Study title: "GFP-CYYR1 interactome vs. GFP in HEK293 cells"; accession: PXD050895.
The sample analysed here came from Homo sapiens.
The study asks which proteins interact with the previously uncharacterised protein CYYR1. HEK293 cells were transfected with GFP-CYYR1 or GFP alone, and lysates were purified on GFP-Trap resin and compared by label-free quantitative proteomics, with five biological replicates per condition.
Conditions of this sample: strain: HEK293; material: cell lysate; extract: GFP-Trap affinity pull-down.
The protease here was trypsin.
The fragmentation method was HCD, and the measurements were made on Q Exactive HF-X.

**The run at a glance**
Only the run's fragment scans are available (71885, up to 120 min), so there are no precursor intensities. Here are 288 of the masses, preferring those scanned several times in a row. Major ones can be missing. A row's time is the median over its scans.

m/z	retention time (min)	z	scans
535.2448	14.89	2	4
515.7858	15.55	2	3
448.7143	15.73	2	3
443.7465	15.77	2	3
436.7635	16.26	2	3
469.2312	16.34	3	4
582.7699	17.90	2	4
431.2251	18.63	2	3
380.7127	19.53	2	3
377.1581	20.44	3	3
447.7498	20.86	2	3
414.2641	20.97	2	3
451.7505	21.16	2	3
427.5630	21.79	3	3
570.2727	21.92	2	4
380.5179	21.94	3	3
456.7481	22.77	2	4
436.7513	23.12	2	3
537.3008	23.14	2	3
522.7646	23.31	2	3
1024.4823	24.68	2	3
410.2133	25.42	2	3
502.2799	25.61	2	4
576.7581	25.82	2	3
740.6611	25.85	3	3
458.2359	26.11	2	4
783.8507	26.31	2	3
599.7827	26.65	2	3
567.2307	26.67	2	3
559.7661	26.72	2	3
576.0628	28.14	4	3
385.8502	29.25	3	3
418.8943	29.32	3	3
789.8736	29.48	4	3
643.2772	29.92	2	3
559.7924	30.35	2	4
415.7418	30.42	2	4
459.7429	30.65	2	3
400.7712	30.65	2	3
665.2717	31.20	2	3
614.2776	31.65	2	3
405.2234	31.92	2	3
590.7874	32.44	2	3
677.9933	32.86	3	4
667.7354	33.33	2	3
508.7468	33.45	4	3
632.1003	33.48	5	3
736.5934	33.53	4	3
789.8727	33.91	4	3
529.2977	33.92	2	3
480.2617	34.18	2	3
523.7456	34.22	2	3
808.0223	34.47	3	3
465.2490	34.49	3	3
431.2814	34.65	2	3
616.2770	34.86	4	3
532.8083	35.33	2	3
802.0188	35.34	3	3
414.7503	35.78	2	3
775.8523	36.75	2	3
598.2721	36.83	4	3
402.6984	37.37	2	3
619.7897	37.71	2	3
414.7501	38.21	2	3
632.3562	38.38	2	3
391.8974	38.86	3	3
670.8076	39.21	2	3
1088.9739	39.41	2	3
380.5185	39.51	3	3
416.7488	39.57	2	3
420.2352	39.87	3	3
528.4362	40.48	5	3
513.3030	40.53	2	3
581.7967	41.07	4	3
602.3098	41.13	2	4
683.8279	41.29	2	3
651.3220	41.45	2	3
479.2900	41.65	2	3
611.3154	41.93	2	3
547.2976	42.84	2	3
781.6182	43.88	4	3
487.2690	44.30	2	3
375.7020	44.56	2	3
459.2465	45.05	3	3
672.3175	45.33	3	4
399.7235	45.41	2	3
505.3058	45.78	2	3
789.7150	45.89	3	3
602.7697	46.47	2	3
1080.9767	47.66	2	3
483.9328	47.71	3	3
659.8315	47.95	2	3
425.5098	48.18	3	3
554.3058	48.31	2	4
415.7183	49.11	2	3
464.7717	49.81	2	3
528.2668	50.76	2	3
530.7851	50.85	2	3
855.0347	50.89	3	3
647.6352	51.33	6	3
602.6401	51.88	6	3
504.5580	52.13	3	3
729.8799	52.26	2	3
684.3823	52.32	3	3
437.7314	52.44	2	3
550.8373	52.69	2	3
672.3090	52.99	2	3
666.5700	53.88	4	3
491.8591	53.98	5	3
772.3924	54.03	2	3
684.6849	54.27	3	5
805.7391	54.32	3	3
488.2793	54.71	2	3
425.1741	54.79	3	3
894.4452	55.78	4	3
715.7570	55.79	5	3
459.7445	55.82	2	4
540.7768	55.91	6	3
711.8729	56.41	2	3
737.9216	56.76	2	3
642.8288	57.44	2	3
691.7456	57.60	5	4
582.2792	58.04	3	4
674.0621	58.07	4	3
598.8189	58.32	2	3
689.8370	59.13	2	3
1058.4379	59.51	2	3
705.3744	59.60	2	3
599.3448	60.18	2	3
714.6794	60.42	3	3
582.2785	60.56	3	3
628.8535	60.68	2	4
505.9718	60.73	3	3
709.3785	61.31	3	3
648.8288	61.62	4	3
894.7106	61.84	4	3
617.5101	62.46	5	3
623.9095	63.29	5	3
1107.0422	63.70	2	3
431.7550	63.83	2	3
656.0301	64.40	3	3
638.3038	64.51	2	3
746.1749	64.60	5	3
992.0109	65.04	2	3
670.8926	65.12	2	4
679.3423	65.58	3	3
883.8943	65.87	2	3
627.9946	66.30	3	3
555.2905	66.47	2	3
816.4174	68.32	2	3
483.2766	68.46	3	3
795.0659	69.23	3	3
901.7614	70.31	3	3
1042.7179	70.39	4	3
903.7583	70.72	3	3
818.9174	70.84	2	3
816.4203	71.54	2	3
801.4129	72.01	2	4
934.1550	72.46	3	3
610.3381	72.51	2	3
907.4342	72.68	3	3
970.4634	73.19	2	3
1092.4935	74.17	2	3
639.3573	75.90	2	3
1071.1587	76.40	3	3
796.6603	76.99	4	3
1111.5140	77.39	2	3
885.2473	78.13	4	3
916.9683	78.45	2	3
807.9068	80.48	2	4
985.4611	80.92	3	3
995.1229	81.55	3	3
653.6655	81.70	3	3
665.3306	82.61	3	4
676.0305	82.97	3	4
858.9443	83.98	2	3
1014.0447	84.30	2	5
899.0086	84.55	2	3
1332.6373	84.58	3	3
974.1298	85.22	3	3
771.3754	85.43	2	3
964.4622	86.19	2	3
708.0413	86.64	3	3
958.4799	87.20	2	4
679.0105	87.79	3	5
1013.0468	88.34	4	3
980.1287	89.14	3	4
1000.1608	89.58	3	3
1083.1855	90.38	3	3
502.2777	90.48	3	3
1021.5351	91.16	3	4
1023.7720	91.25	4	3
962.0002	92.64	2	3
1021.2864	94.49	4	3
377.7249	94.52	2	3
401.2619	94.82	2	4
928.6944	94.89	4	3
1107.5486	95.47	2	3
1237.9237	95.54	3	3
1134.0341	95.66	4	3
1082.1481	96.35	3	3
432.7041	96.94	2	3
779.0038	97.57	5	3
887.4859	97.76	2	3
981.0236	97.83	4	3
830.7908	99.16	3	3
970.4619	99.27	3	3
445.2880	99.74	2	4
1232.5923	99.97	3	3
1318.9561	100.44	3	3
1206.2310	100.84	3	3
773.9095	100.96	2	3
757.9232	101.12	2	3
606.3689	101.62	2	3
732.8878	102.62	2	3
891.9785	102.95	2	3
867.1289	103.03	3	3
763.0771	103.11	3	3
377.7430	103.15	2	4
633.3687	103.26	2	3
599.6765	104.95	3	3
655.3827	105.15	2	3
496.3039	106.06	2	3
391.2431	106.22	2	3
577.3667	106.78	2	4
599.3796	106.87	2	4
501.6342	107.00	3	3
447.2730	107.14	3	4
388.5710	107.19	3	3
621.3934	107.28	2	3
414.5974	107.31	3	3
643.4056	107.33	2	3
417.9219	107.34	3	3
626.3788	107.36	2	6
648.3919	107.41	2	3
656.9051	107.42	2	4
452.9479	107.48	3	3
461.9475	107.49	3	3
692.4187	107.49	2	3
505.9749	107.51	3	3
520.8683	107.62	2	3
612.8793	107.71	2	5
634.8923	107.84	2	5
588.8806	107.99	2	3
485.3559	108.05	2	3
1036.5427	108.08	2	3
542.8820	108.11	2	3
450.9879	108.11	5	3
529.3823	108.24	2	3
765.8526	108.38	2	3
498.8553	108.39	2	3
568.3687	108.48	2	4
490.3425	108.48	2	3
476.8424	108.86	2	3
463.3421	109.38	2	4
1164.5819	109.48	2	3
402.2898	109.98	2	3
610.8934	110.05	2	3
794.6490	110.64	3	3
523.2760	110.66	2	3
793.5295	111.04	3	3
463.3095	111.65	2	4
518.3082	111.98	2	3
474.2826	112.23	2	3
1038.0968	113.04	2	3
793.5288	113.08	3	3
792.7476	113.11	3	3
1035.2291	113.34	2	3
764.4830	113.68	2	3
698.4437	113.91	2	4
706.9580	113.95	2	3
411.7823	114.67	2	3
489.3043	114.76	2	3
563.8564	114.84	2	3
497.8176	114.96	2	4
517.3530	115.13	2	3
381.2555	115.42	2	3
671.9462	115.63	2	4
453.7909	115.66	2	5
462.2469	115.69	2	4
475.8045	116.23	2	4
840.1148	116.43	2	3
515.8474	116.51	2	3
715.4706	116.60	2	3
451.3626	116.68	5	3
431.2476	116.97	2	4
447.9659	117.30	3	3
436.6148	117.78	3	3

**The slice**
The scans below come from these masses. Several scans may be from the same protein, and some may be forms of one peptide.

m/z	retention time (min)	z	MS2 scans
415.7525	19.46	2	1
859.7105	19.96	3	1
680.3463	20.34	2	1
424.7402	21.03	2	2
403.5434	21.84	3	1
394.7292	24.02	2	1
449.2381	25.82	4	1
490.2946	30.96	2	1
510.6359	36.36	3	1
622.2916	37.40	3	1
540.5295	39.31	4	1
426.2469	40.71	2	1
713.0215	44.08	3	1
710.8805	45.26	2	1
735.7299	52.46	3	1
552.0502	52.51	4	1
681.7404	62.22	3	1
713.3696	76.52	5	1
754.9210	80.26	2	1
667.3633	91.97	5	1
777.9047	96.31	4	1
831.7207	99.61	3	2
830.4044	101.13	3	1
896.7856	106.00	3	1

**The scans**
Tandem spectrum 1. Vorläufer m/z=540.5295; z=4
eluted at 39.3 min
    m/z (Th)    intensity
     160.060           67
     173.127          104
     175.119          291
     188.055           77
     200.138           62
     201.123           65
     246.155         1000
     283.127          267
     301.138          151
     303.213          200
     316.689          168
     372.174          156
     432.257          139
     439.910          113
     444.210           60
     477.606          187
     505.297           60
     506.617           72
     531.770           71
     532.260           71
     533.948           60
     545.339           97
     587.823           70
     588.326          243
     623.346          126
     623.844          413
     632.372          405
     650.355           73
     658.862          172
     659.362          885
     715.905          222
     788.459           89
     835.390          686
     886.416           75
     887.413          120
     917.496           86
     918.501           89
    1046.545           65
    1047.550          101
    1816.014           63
Ranked matches:
  KLHDFQDEIVENSVTKEK [60%]
  other [40%]
Peaks accounted for:
- 505.30: y4

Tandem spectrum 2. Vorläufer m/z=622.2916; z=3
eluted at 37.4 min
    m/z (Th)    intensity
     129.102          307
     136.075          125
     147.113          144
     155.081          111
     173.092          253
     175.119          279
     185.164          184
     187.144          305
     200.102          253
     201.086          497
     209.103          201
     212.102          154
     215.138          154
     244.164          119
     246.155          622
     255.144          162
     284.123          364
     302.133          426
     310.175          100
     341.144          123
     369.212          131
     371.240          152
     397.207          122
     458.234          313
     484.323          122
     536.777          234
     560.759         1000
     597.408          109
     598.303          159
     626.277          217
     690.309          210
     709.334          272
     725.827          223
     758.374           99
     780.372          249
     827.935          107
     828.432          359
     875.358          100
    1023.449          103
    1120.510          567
Ranked matches:
  AETLAGAMPNEAGGHPDAR [99%]
Peaks accounted for:
- 173.09: a2
- 175.12: y1
- 187.14: int TL-CO
- 200.10: int AGA
- 201.09: b2
- 212.10: int PN
- 215.14: int TL
- 246.16: y2
- 284.12: b3-H2O
- 302.13: b3
- 341.14: int PNE
- 397.21: b4-H2O
- 458.23: y4
- 560.76: y11(2+)
- 626.28: y12(2+)
- 690.31: y14(2+)
- 709.33: y7
- 725.83: y15(2+)
- 780.37: y8
- 1023.45: y10
- 1120.51: y11

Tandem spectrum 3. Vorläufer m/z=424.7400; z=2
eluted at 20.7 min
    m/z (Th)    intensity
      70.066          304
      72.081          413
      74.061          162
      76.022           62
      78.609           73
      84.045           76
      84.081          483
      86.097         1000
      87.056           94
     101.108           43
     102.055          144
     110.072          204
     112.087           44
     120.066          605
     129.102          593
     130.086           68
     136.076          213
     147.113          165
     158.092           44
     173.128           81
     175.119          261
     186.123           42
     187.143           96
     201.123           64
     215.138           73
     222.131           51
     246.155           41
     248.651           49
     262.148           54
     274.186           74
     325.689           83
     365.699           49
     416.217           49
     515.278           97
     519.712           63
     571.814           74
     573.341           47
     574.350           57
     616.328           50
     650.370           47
Ranked matches:
  VTKGETLT [98%]
Peaks accounted for:
- 72.08: imm. V
- 74.06: imm. T
- 84.05: imm. E-H2O
- 84.08: imm. K-NH3
- 86.10: imm. L/I
- 101.11: imm. K
- 102.06: y1-H2O
- 120.07: y1
- 173.13: a2
- 186.12: int KG
- 201.12: b2
- 215.14: y2-H2O
- 416.22: int TKGE
- 515.28: b5
- 616.33: b6

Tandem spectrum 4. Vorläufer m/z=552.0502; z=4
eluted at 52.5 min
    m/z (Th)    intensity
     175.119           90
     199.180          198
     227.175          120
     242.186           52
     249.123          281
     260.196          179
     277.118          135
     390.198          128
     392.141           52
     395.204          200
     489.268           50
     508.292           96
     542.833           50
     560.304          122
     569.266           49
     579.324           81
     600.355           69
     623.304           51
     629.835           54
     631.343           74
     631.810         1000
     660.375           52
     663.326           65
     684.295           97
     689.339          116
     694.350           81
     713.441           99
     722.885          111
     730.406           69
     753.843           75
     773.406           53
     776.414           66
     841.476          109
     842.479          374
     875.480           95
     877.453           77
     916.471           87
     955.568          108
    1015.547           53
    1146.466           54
Ranked matches:
  KIPSSFTSVDKVNIEAVGGEK [99%]
Peaks accounted for:
- 242.19: b2
- 390.20: y4
- 489.27: y5
- 560.30: y6
- 629.84: y12(2+)
- 660.38: b6
- 689.34: y7
- 722.89: y14(2+)
- 773.41: y15(2+)
- 916.47: y9
- 1015.55: y10
Probable second peptide in the scan: FEDPRDAEDAIYGR, 3+, precursor 551.92. Ions: y1 175.12, b2 277.12, y3 395.20, y5 579.32, y6 694.35, b10 1146.47

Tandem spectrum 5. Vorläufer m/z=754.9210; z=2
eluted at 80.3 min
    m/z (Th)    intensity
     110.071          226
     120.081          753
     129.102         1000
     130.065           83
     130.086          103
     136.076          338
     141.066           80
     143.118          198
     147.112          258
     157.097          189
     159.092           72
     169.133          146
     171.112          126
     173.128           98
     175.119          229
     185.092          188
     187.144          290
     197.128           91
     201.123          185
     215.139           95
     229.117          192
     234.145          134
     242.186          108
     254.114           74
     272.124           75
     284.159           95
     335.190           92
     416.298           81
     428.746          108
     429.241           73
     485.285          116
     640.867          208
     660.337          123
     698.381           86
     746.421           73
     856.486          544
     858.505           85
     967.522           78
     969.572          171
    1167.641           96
Ranked matches: no confident match

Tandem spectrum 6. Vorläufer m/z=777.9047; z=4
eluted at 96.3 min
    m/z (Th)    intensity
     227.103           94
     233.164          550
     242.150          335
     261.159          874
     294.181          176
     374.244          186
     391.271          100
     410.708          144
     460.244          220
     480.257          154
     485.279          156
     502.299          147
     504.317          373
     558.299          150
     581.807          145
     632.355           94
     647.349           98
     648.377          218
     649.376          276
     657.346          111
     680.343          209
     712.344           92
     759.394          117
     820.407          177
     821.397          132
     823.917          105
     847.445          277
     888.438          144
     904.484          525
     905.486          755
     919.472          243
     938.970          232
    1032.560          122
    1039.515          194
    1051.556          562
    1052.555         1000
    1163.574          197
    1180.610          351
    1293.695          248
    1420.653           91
Ranked matches:
  HRTYVYVLTVTELLEDWEDSVSIGRK [90%]
Peaks accounted for:
- 410.71: b6(2+)
- 460.24: b7(2+)
- 558.30: b9-H2O(2+)
- 657.35: b5
- 820.41: b6
- 823.92: y14(2+)
- 888.44: y15(2+)
- 905.49: y23(3+)
- 919.47: b7
- 938.97: y16(2+)
- 1032.56: b8
- 1420.65: y12

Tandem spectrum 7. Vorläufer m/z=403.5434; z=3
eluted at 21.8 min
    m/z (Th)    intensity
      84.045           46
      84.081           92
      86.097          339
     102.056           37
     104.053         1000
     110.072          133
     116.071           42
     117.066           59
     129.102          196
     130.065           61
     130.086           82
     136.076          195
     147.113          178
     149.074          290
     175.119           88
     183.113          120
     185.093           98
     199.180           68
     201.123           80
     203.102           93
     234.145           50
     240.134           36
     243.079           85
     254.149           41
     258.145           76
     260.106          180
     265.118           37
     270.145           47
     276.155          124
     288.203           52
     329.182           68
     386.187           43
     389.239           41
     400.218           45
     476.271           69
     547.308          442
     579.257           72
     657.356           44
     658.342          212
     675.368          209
Ranked matches:
  GSKALAEFEEK [80%]
  other [20%]
Peaks accounted for:
- 84.05: imm. E-H2O
- 84.08: imm. K-NH3
- 86.10: imm. L/I
- 102.06: imm. E
- 117.07: a2
- 129.10: y1-H2O
- 130.09: y1-NH3
- 147.11: y1
- 203.10: y3(2+)
- 258.15: y2-H2O
- 276.16: y2
- 329.18: b7(2+)
- 657.36: b7

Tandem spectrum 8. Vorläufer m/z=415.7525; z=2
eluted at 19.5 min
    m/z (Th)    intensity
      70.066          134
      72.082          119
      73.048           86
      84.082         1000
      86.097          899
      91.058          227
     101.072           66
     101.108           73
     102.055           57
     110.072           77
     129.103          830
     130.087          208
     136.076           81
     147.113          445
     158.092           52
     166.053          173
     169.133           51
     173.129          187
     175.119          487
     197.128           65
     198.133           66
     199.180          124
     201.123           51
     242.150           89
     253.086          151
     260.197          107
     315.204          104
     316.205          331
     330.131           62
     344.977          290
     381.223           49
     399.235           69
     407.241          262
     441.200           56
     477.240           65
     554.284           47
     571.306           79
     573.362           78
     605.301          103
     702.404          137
Ranked matches:
  KEAEIIK [90%]
Peaks accounted for:
- 84.08: imm. K-NH3
- 86.10: imm. L/I
- 101.11: a1
- 102.06: imm. E
- 129.10: y1-H2O
- 130.09: y1-NH3
- 147.11: y1
- 260.20: y2
- 330.13: int EAE
- 407.24: precursor-NH3(2+)
- 441.20: b4-NH3
- 554.28: b5-NH3
- 571.31: b5
- 573.36: y5
- 702.40: y6

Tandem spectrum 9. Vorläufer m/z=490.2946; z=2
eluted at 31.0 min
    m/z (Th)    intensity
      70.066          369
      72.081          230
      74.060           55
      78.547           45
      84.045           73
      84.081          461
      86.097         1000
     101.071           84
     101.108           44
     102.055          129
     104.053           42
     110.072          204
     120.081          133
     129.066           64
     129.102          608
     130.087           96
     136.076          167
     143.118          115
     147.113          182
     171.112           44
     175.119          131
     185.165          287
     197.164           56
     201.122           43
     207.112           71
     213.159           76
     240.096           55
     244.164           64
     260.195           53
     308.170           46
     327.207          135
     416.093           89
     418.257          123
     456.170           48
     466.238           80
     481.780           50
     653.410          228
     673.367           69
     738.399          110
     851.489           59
Ranked matches:
  KLLTTFEK [90%]
Peaks accounted for:
- 74.06: imm. T
- 84.05: imm. E-H2O
- 84.08: imm. K-NH3
- 86.10: imm. L/I
- 101.11: a1
- 102.06: imm. E
- 120.08: imm. F
- 129.10: y1-H2O
- 130.09: y1-NH3
- 147.11: y1
- 481.78: precursor-NH3(2+)
- 738.40: y6
- 851.49: y7

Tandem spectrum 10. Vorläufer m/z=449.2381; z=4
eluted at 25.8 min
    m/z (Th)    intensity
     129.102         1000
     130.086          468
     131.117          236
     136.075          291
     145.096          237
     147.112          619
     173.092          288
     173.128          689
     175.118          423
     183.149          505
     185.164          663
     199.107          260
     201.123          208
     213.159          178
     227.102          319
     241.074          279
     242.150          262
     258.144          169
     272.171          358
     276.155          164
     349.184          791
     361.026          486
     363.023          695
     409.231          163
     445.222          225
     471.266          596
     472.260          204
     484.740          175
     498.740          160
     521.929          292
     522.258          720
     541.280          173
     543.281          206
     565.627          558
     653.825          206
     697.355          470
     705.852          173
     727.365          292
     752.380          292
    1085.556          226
Ranked matches:
  VLQCHKPVHAEYLEK [99%]
Peaks accounted for:
- 129.10: y1-H2O
- 130.09: y1-NH3
- 136.08: imm. Y
- 147.11: y1
- 185.16: a2
- 213.16: b2
- 258.14: y2-H2O
- 276.16: y2
- 445.22: y7(2+)
- 543.28: y9(2+)
- 565.63: y14(3+)
- 727.37: y12(2+)
- 752.38: y6
- 1085.56: y9

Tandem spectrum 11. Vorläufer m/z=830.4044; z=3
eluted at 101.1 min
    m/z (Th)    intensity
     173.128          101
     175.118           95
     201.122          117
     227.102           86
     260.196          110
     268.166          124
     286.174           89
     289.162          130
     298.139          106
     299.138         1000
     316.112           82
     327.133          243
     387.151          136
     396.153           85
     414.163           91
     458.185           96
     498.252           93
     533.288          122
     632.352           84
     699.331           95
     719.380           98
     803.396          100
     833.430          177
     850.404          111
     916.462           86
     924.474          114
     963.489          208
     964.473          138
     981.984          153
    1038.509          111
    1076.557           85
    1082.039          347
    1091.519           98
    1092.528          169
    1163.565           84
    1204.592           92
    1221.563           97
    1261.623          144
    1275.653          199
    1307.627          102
Ranked matches:
  YYSLDELSEKGIEDDLMDLIK [99%]
Peaks accounted for:
- 173.13: int SL-CO
- 201.12: int SL
- 260.20: y2
- 299.14: a2
- 327.13: b2
- 396.15: b3-H2O
- 414.16: b3
- 803.40: y14(2+)
- 924.47: y16(2+)
- 981.98: y17(2+)
- 1038.51: y18(2+)
- 1082.04: y19(2+)
- 1091.52: y9
- 1163.57: y20(2+)
- 1204.59: y10
- 1261.62: y11
Probable second peptide in the scan: HKGFAFVEYEVPEAAQLALEQMNSVMLGGR, 4+, precursor 831.17. Ions: y1 175.12, y3 289.16, y6 632.35, y7 719.38, y8 833.43, b8 916.46, y10 1092.53, y11 1221.56, b11 1307.63

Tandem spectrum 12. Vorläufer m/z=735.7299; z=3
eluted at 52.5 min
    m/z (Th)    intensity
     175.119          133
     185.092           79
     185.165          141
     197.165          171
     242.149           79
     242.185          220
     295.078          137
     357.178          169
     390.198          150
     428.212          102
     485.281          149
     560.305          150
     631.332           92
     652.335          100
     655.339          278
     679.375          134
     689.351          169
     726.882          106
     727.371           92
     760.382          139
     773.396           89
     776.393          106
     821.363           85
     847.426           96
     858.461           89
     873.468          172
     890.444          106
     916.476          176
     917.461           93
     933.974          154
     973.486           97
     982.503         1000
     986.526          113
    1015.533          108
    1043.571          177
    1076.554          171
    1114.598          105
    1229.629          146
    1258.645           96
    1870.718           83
Same neutral mass as scan 4, at another charge and at about the same time. Shared peaks include scan 4's b2, y4, y6, y7, y9, y10 and y15(2+).
Ranked matches:
  KIPSSFTSVDKVNIEAVGGEK [99%]
Peaks accounted for:
- 185.09: int PS
- 242.19: b2
- 357.18: int NIE
- 390.20: y4
- 428.21: int NIEA
- 560.31: y6
- 655.34: y19(3+)
- 679.38: y13(2+)
- 689.35: y7
- 773.40: y15(2+)
- 890.44: y17(2+)
- 916.48: y9
- 933.97: y18(2+)
- 973.49: y19-H2O(2+)
- 982.50: y19(2+)
- 1015.53: y10
- 1258.65: y12

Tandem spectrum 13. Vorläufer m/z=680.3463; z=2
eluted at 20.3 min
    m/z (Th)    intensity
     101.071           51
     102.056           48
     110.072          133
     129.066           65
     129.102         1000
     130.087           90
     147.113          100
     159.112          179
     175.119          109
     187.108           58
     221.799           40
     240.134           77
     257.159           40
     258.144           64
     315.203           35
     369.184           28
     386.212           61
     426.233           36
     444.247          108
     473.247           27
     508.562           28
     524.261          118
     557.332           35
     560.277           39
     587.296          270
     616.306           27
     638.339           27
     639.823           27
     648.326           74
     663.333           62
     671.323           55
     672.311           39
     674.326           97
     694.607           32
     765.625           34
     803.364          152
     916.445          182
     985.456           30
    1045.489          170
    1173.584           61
Ranked matches:
  SVKEIENSSPNR [99%]
Peaks accounted for:
- 102.06: imm. E
- 159.11: a2
- 175.12: y1
- 187.11: b2
- 240.13: int KE-H2O
- 258.14: int KE
- 315.20: b3
- 369.18: y3-NH3
- 386.21: y3
- 426.23: b4-H2O
- 444.25: b4
- 473.25: y4
- 557.33: b5
- 560.28: y5
- 587.30: y10(2+)
- 674.33: y6
- 803.36: y7
- 916.45: y8
- 1045.49: y9
- 1173.58: y10

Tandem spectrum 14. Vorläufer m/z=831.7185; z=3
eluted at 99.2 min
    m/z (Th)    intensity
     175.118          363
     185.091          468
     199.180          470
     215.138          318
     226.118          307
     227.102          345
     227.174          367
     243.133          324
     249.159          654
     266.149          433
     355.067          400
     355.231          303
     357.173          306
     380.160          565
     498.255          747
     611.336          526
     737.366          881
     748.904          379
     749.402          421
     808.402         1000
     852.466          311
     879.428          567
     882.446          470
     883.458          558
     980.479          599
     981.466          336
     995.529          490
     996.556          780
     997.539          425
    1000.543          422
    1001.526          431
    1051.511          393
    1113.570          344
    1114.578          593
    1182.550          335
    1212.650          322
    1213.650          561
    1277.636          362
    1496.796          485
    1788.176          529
Ranked matches:
  LCYVALDFEQEMATAASSSSLEK [90%]
Peaks accounted for:
- 380.16: b3
- 737.37: y7
- 808.40: y8
- 879.43: y9
- 980.48: y10
- 1051.51: y11
- 1182.55: b10
Probable second peptide in the scan: LLQDQGLNIPSVVNFQIISTYK, 3+, precursor 830.79. Ions: b2 227.17, b3 355.23, y4 498.26, y5 611.34, y10 1212.65

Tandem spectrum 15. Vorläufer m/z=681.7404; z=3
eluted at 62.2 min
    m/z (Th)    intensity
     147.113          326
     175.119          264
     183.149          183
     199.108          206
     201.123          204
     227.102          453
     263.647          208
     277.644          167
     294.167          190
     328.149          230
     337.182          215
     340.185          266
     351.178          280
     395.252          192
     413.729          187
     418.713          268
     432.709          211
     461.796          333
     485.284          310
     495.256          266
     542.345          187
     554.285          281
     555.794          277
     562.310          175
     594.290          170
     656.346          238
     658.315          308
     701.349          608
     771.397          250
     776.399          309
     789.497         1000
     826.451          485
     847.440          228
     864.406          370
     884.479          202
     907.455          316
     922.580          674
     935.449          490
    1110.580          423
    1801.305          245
Ranked matches:
  RSNAINIGLTTLPPVHVIK [60%]
  other [40%]
Peaks accounted for:
- 147.11: y1
- 395.25: y7(2+)
- 413.73: b8(2+)
- 562.31: b11-H2O(2+)
- 656.35: b6
- 789.50: y7
- 826.45: b8
Probable second peptide in the scan: RHPYFYAPELLYYANK, 3+, precursor 682.35. Ions: b2 294.17, y4 495.26, b4 554.29, y5 658.32, b5 701.35, y6 771.40, b7 935.45, y9 1110.58

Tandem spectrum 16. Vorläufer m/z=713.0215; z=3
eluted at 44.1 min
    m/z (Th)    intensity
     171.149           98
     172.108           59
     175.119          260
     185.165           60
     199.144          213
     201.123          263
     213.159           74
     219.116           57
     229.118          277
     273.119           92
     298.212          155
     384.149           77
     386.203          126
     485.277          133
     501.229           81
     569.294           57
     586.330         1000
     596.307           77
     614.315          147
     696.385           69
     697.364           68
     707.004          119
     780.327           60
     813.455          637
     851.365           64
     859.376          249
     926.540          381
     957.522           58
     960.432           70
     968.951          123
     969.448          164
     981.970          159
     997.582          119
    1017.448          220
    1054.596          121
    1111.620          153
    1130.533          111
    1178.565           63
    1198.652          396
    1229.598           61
Ranked matches:
  SEREDEVLLVSSSRYPDR [60%]
  other [40%]
Peaks accounted for:
- 175.12: y1
- 273.12: y2-NH3
- 696.39: y12(2+)
- 981.97: b17(2+)

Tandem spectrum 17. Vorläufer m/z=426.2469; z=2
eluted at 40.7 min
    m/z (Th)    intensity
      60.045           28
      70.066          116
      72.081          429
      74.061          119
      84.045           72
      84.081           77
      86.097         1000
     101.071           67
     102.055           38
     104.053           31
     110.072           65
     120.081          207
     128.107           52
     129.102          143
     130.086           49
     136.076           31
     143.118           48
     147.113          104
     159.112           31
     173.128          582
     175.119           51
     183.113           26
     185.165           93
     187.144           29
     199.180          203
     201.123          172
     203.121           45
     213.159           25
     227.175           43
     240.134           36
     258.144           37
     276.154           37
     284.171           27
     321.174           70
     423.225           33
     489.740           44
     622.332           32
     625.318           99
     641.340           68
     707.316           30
Ranked matches:
  LLTTFEK [90%]
Peaks accounted for:
- 74.06: imm. T
- 84.05: imm. E-H2O
- 84.08: imm. K-NH3
- 86.10: imm. L/I
- 102.06: imm. E
- 120.08: imm. F
- 129.10: y1-H2O
- 130.09: y1-NH3
- 147.11: y1
- 199.18: a2
- 227.18: b2
- 258.14: y2-H2O
- 276.15: y2
- 423.23: y3
- 625.32: y5

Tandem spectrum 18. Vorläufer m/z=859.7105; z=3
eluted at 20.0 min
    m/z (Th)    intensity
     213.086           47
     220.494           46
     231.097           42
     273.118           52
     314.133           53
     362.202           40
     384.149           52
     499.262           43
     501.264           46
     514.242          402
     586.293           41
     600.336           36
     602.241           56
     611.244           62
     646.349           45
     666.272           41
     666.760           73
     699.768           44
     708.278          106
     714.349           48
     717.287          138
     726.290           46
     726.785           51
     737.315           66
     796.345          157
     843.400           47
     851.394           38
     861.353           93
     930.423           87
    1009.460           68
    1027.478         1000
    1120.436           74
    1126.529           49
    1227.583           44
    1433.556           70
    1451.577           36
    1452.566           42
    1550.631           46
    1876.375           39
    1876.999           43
Ranked matches:
  GNTESKTDGDDTETVPSEQSHASGK [99%]
Peaks accounted for:
- 213.09: int TE-H2O
- 231.10: int TE
- 273.12: b3
- 314.13: int PSE
- 362.20: y4
- 384.15: b4-H2O
- 499.26: y5
- 514.24: y10(2+)
- 586.29: y6
- 602.24: b12-H2O(2+)
- 611.24: b12(2+)
- 666.76: b13-H2O(2+)
- 714.35: y7
- 717.29: b14-H2O(2+)
- 726.29: b14(2+)
- 843.40: y8
- 930.42: y9
- 1009.46: y10-H2O
- 1027.48: y10
- 1120.44: b11
- 1227.58: y12
- 1433.56: b14-H2O
- 1451.58: b14
- 1550.63: b15

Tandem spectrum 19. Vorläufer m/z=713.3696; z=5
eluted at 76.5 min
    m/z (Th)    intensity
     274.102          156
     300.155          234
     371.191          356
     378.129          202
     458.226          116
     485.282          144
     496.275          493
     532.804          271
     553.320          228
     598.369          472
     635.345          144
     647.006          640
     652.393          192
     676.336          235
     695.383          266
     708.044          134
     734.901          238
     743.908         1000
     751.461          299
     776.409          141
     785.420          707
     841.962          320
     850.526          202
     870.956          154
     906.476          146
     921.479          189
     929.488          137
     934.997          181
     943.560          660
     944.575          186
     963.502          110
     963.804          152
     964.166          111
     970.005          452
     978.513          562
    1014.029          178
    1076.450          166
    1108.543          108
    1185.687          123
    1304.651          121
Ranked matches:
  ALDFDISETRTEVEVEELPPIDHGIPITDRR [60%]
  other [40%]
Peaks accounted for:
- 300.16: b3
- 378.13: int DFD
- 496.28: y13(3+)
- 532.80: y9(2+)
- 695.38: y12(2+)
- 734.90: y13-H2O(2+)
- 743.91: y13(2+)
- 929.49: y16(2+)
- 963.50: y25(3+)

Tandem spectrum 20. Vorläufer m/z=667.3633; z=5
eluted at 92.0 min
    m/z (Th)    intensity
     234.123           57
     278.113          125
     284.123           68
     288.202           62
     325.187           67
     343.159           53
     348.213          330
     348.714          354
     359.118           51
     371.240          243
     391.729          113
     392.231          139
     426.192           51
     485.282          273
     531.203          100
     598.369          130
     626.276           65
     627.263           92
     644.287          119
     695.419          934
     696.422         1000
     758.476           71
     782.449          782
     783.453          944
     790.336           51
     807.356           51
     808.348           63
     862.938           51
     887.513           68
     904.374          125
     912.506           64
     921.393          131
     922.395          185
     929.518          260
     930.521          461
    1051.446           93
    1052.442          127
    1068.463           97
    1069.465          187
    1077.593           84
Ranked matches:
  SLPPPSPAHLAALSVAVIELAKEHGITDDDLR [60%]
  other [40%]
Peaks accounted for:
- 288.20: y2
- 862.94: y15(2+)
Probable second peptide in the scan: ATENDIYNFFSPLNPVR, 3+, precursor 666.33. Ions: y3 371.24, y4 485.28, b5 531.20, y5 598.37, b6 644.29, y6 695.42, y7 782.45, b7 807.36, b8 921.39, y8 929.52, b9 1068.46

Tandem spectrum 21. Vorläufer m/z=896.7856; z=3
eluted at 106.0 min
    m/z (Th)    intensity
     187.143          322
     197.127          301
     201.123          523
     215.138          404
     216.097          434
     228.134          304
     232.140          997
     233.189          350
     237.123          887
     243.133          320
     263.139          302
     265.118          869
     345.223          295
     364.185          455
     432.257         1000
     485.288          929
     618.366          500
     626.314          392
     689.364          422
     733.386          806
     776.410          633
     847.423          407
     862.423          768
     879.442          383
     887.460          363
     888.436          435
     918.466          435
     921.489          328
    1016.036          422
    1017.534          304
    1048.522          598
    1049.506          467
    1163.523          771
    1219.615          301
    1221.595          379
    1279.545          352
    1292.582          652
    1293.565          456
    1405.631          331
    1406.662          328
Ranked matches:
  TYVYVLTVTELLEDWEDSVSIGR with an M+1 precursor [99%]
Peaks accounted for:
- 187.14: int LT-CO
- 197.13: int LT-H2O
- 201.12: int TV
- 215.14: int LT
- 232.14: y2
- 237.12: a2
- 243.13: int EL
- 263.14: int YV
- 265.12: b2
- 345.22: y3
- 364.19: b3
- 432.26: y4
- 618.37: y6
- 626.31: b5
- 733.39: y7
- 862.42: y8
- 1048.52: y9
- 1163.52: y10
- 1292.58: y11

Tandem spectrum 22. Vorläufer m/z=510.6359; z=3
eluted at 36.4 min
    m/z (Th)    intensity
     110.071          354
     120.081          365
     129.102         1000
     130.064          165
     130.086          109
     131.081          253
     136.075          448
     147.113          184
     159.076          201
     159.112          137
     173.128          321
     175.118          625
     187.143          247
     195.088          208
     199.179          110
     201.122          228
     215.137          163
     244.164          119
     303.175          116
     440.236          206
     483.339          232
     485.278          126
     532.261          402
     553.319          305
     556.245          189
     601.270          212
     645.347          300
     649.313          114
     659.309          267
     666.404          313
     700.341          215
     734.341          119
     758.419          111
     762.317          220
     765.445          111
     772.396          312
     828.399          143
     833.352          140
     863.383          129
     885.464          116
Ranked matches:
  GHKELVTVLLQHR [90%]
Peaks accounted for:
- 110.07: imm. H
- 175.12: y1
- 195.09: b2
- 440.24: y3
- 553.32: y4
- 666.40: y5
- 765.45: precursor(2+)

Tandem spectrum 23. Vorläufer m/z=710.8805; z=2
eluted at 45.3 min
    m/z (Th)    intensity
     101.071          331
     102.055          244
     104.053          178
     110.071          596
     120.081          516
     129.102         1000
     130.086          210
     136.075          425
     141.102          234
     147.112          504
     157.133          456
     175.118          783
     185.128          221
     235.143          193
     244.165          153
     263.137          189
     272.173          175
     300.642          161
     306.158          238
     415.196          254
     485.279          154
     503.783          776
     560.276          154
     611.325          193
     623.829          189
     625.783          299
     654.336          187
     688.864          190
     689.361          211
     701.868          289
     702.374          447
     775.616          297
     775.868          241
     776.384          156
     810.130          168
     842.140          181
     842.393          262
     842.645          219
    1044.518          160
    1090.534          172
Ranked matches: no peptide assigned

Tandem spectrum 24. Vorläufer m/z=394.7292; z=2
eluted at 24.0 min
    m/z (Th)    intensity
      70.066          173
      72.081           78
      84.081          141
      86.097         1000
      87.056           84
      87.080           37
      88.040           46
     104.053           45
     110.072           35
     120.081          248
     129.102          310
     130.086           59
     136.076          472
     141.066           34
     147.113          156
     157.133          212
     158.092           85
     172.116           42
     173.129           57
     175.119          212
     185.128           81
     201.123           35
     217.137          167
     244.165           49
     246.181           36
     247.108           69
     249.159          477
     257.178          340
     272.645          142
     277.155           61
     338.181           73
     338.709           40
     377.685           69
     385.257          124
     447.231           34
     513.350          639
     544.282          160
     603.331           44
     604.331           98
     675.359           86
Ranked matches:
  LATLNEK [85%]
  other [15%]
Peaks accounted for:
- 84.08: imm. K-NH3
- 86.10: imm. L/I
- 87.06: imm. N
- 129.10: y1-H2O
- 130.09: y1-NH3
- 147.11: y1
- 157.13: a2
- 185.13: b2
- 338.18: y6(2+)
- 604.33: y5
- 675.36: y6

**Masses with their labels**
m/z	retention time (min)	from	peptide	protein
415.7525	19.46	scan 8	KEAEIIK	RNF20
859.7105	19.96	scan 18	GNTESKTDGDDTETVPSEQSHASGK	TCF25
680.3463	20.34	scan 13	SVKEIENSSPNR	TUT4
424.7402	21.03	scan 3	VTKGETLT	BRK1
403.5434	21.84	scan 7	GSKALAEFEEK (uncertain)	-
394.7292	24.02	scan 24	LATLNEK	BRK1
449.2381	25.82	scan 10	VLQCHKPVHAEYLEK	NUDT11 (or a close relative)
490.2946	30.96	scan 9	KLLTTFEK	TUT4
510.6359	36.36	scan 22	GHKELVTVLLQHR	ACBD6
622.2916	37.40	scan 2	AETLAGAMPNEAGGHPDAR	FHOD1
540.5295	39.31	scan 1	KLHDFQDEIVENSVTKEK (uncertain)	RNF20, if the peptide is right
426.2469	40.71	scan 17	LLTTFEK	TUT4
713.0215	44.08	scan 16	SEREDEVLLVSSSRYPDR (uncertain)	NUDT11 (or a close relative), if the peptide is right
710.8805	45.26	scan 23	not assigned	-
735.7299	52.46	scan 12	KIPSSFTSVDKVNIEAVGGEK	TUT4
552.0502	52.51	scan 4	KIPSSFTSVDKVNIEAVGGEK	TUT4
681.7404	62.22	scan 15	RSNAINIGLTTLPPVHVIK (uncertain)	FHOD1, if the peptide is right
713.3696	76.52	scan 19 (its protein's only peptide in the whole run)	ALDFDISETRTEVEVEELPPIDHGIPITDRR (uncertain)	IMPACT, if the peptide is right (rests on one peptide)
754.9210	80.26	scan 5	not assigned	-
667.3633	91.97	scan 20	SLPPPSPAHLAALSVAVIELAKEHGITDDDLR (uncertain)	TUT4, if the peptide is right
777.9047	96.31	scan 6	HRTYVYVLTVTELLEDWEDSVSIGRK	NUDT11 (or a close relative)
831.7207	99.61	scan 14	LCYVALDFEQEMATAASSSSLEK	ACTG1 (or a close relative)
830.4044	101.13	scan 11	YYSLDELSEKGIEDDLMDLIK	CPPED1
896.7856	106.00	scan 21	TYVYVLTVTELLEDWEDSVSIGR with an M+1 precursor	NUDT11 (or a close relative)

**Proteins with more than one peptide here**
- Scans 3 and 24: 2 peptides of Protein BRICK1 (BRK1, Q8WUW1). These scans cover residues 47-53 and 68-75 of its 75 residues.
- Scans 4, 9, 12, 13 and 17: 4 peptides of Terminal uridylyltransferase 4 (TUT4, Q5TAX3). These scans cover residues 41-52, 183-203 and 1213-1220 of its 1644 residues. Scan 20 may belong here too.
- Scans 6, 10 and 21: 3 peptides of Diphosphoinositol polyphosphate phosphohydrolase 3-beta (NUDT11, Q96G61). These scans cover residues 91-116 and 128-142 of its 164 residues. Each could also come from a close relative. Scan 16 may belong here too.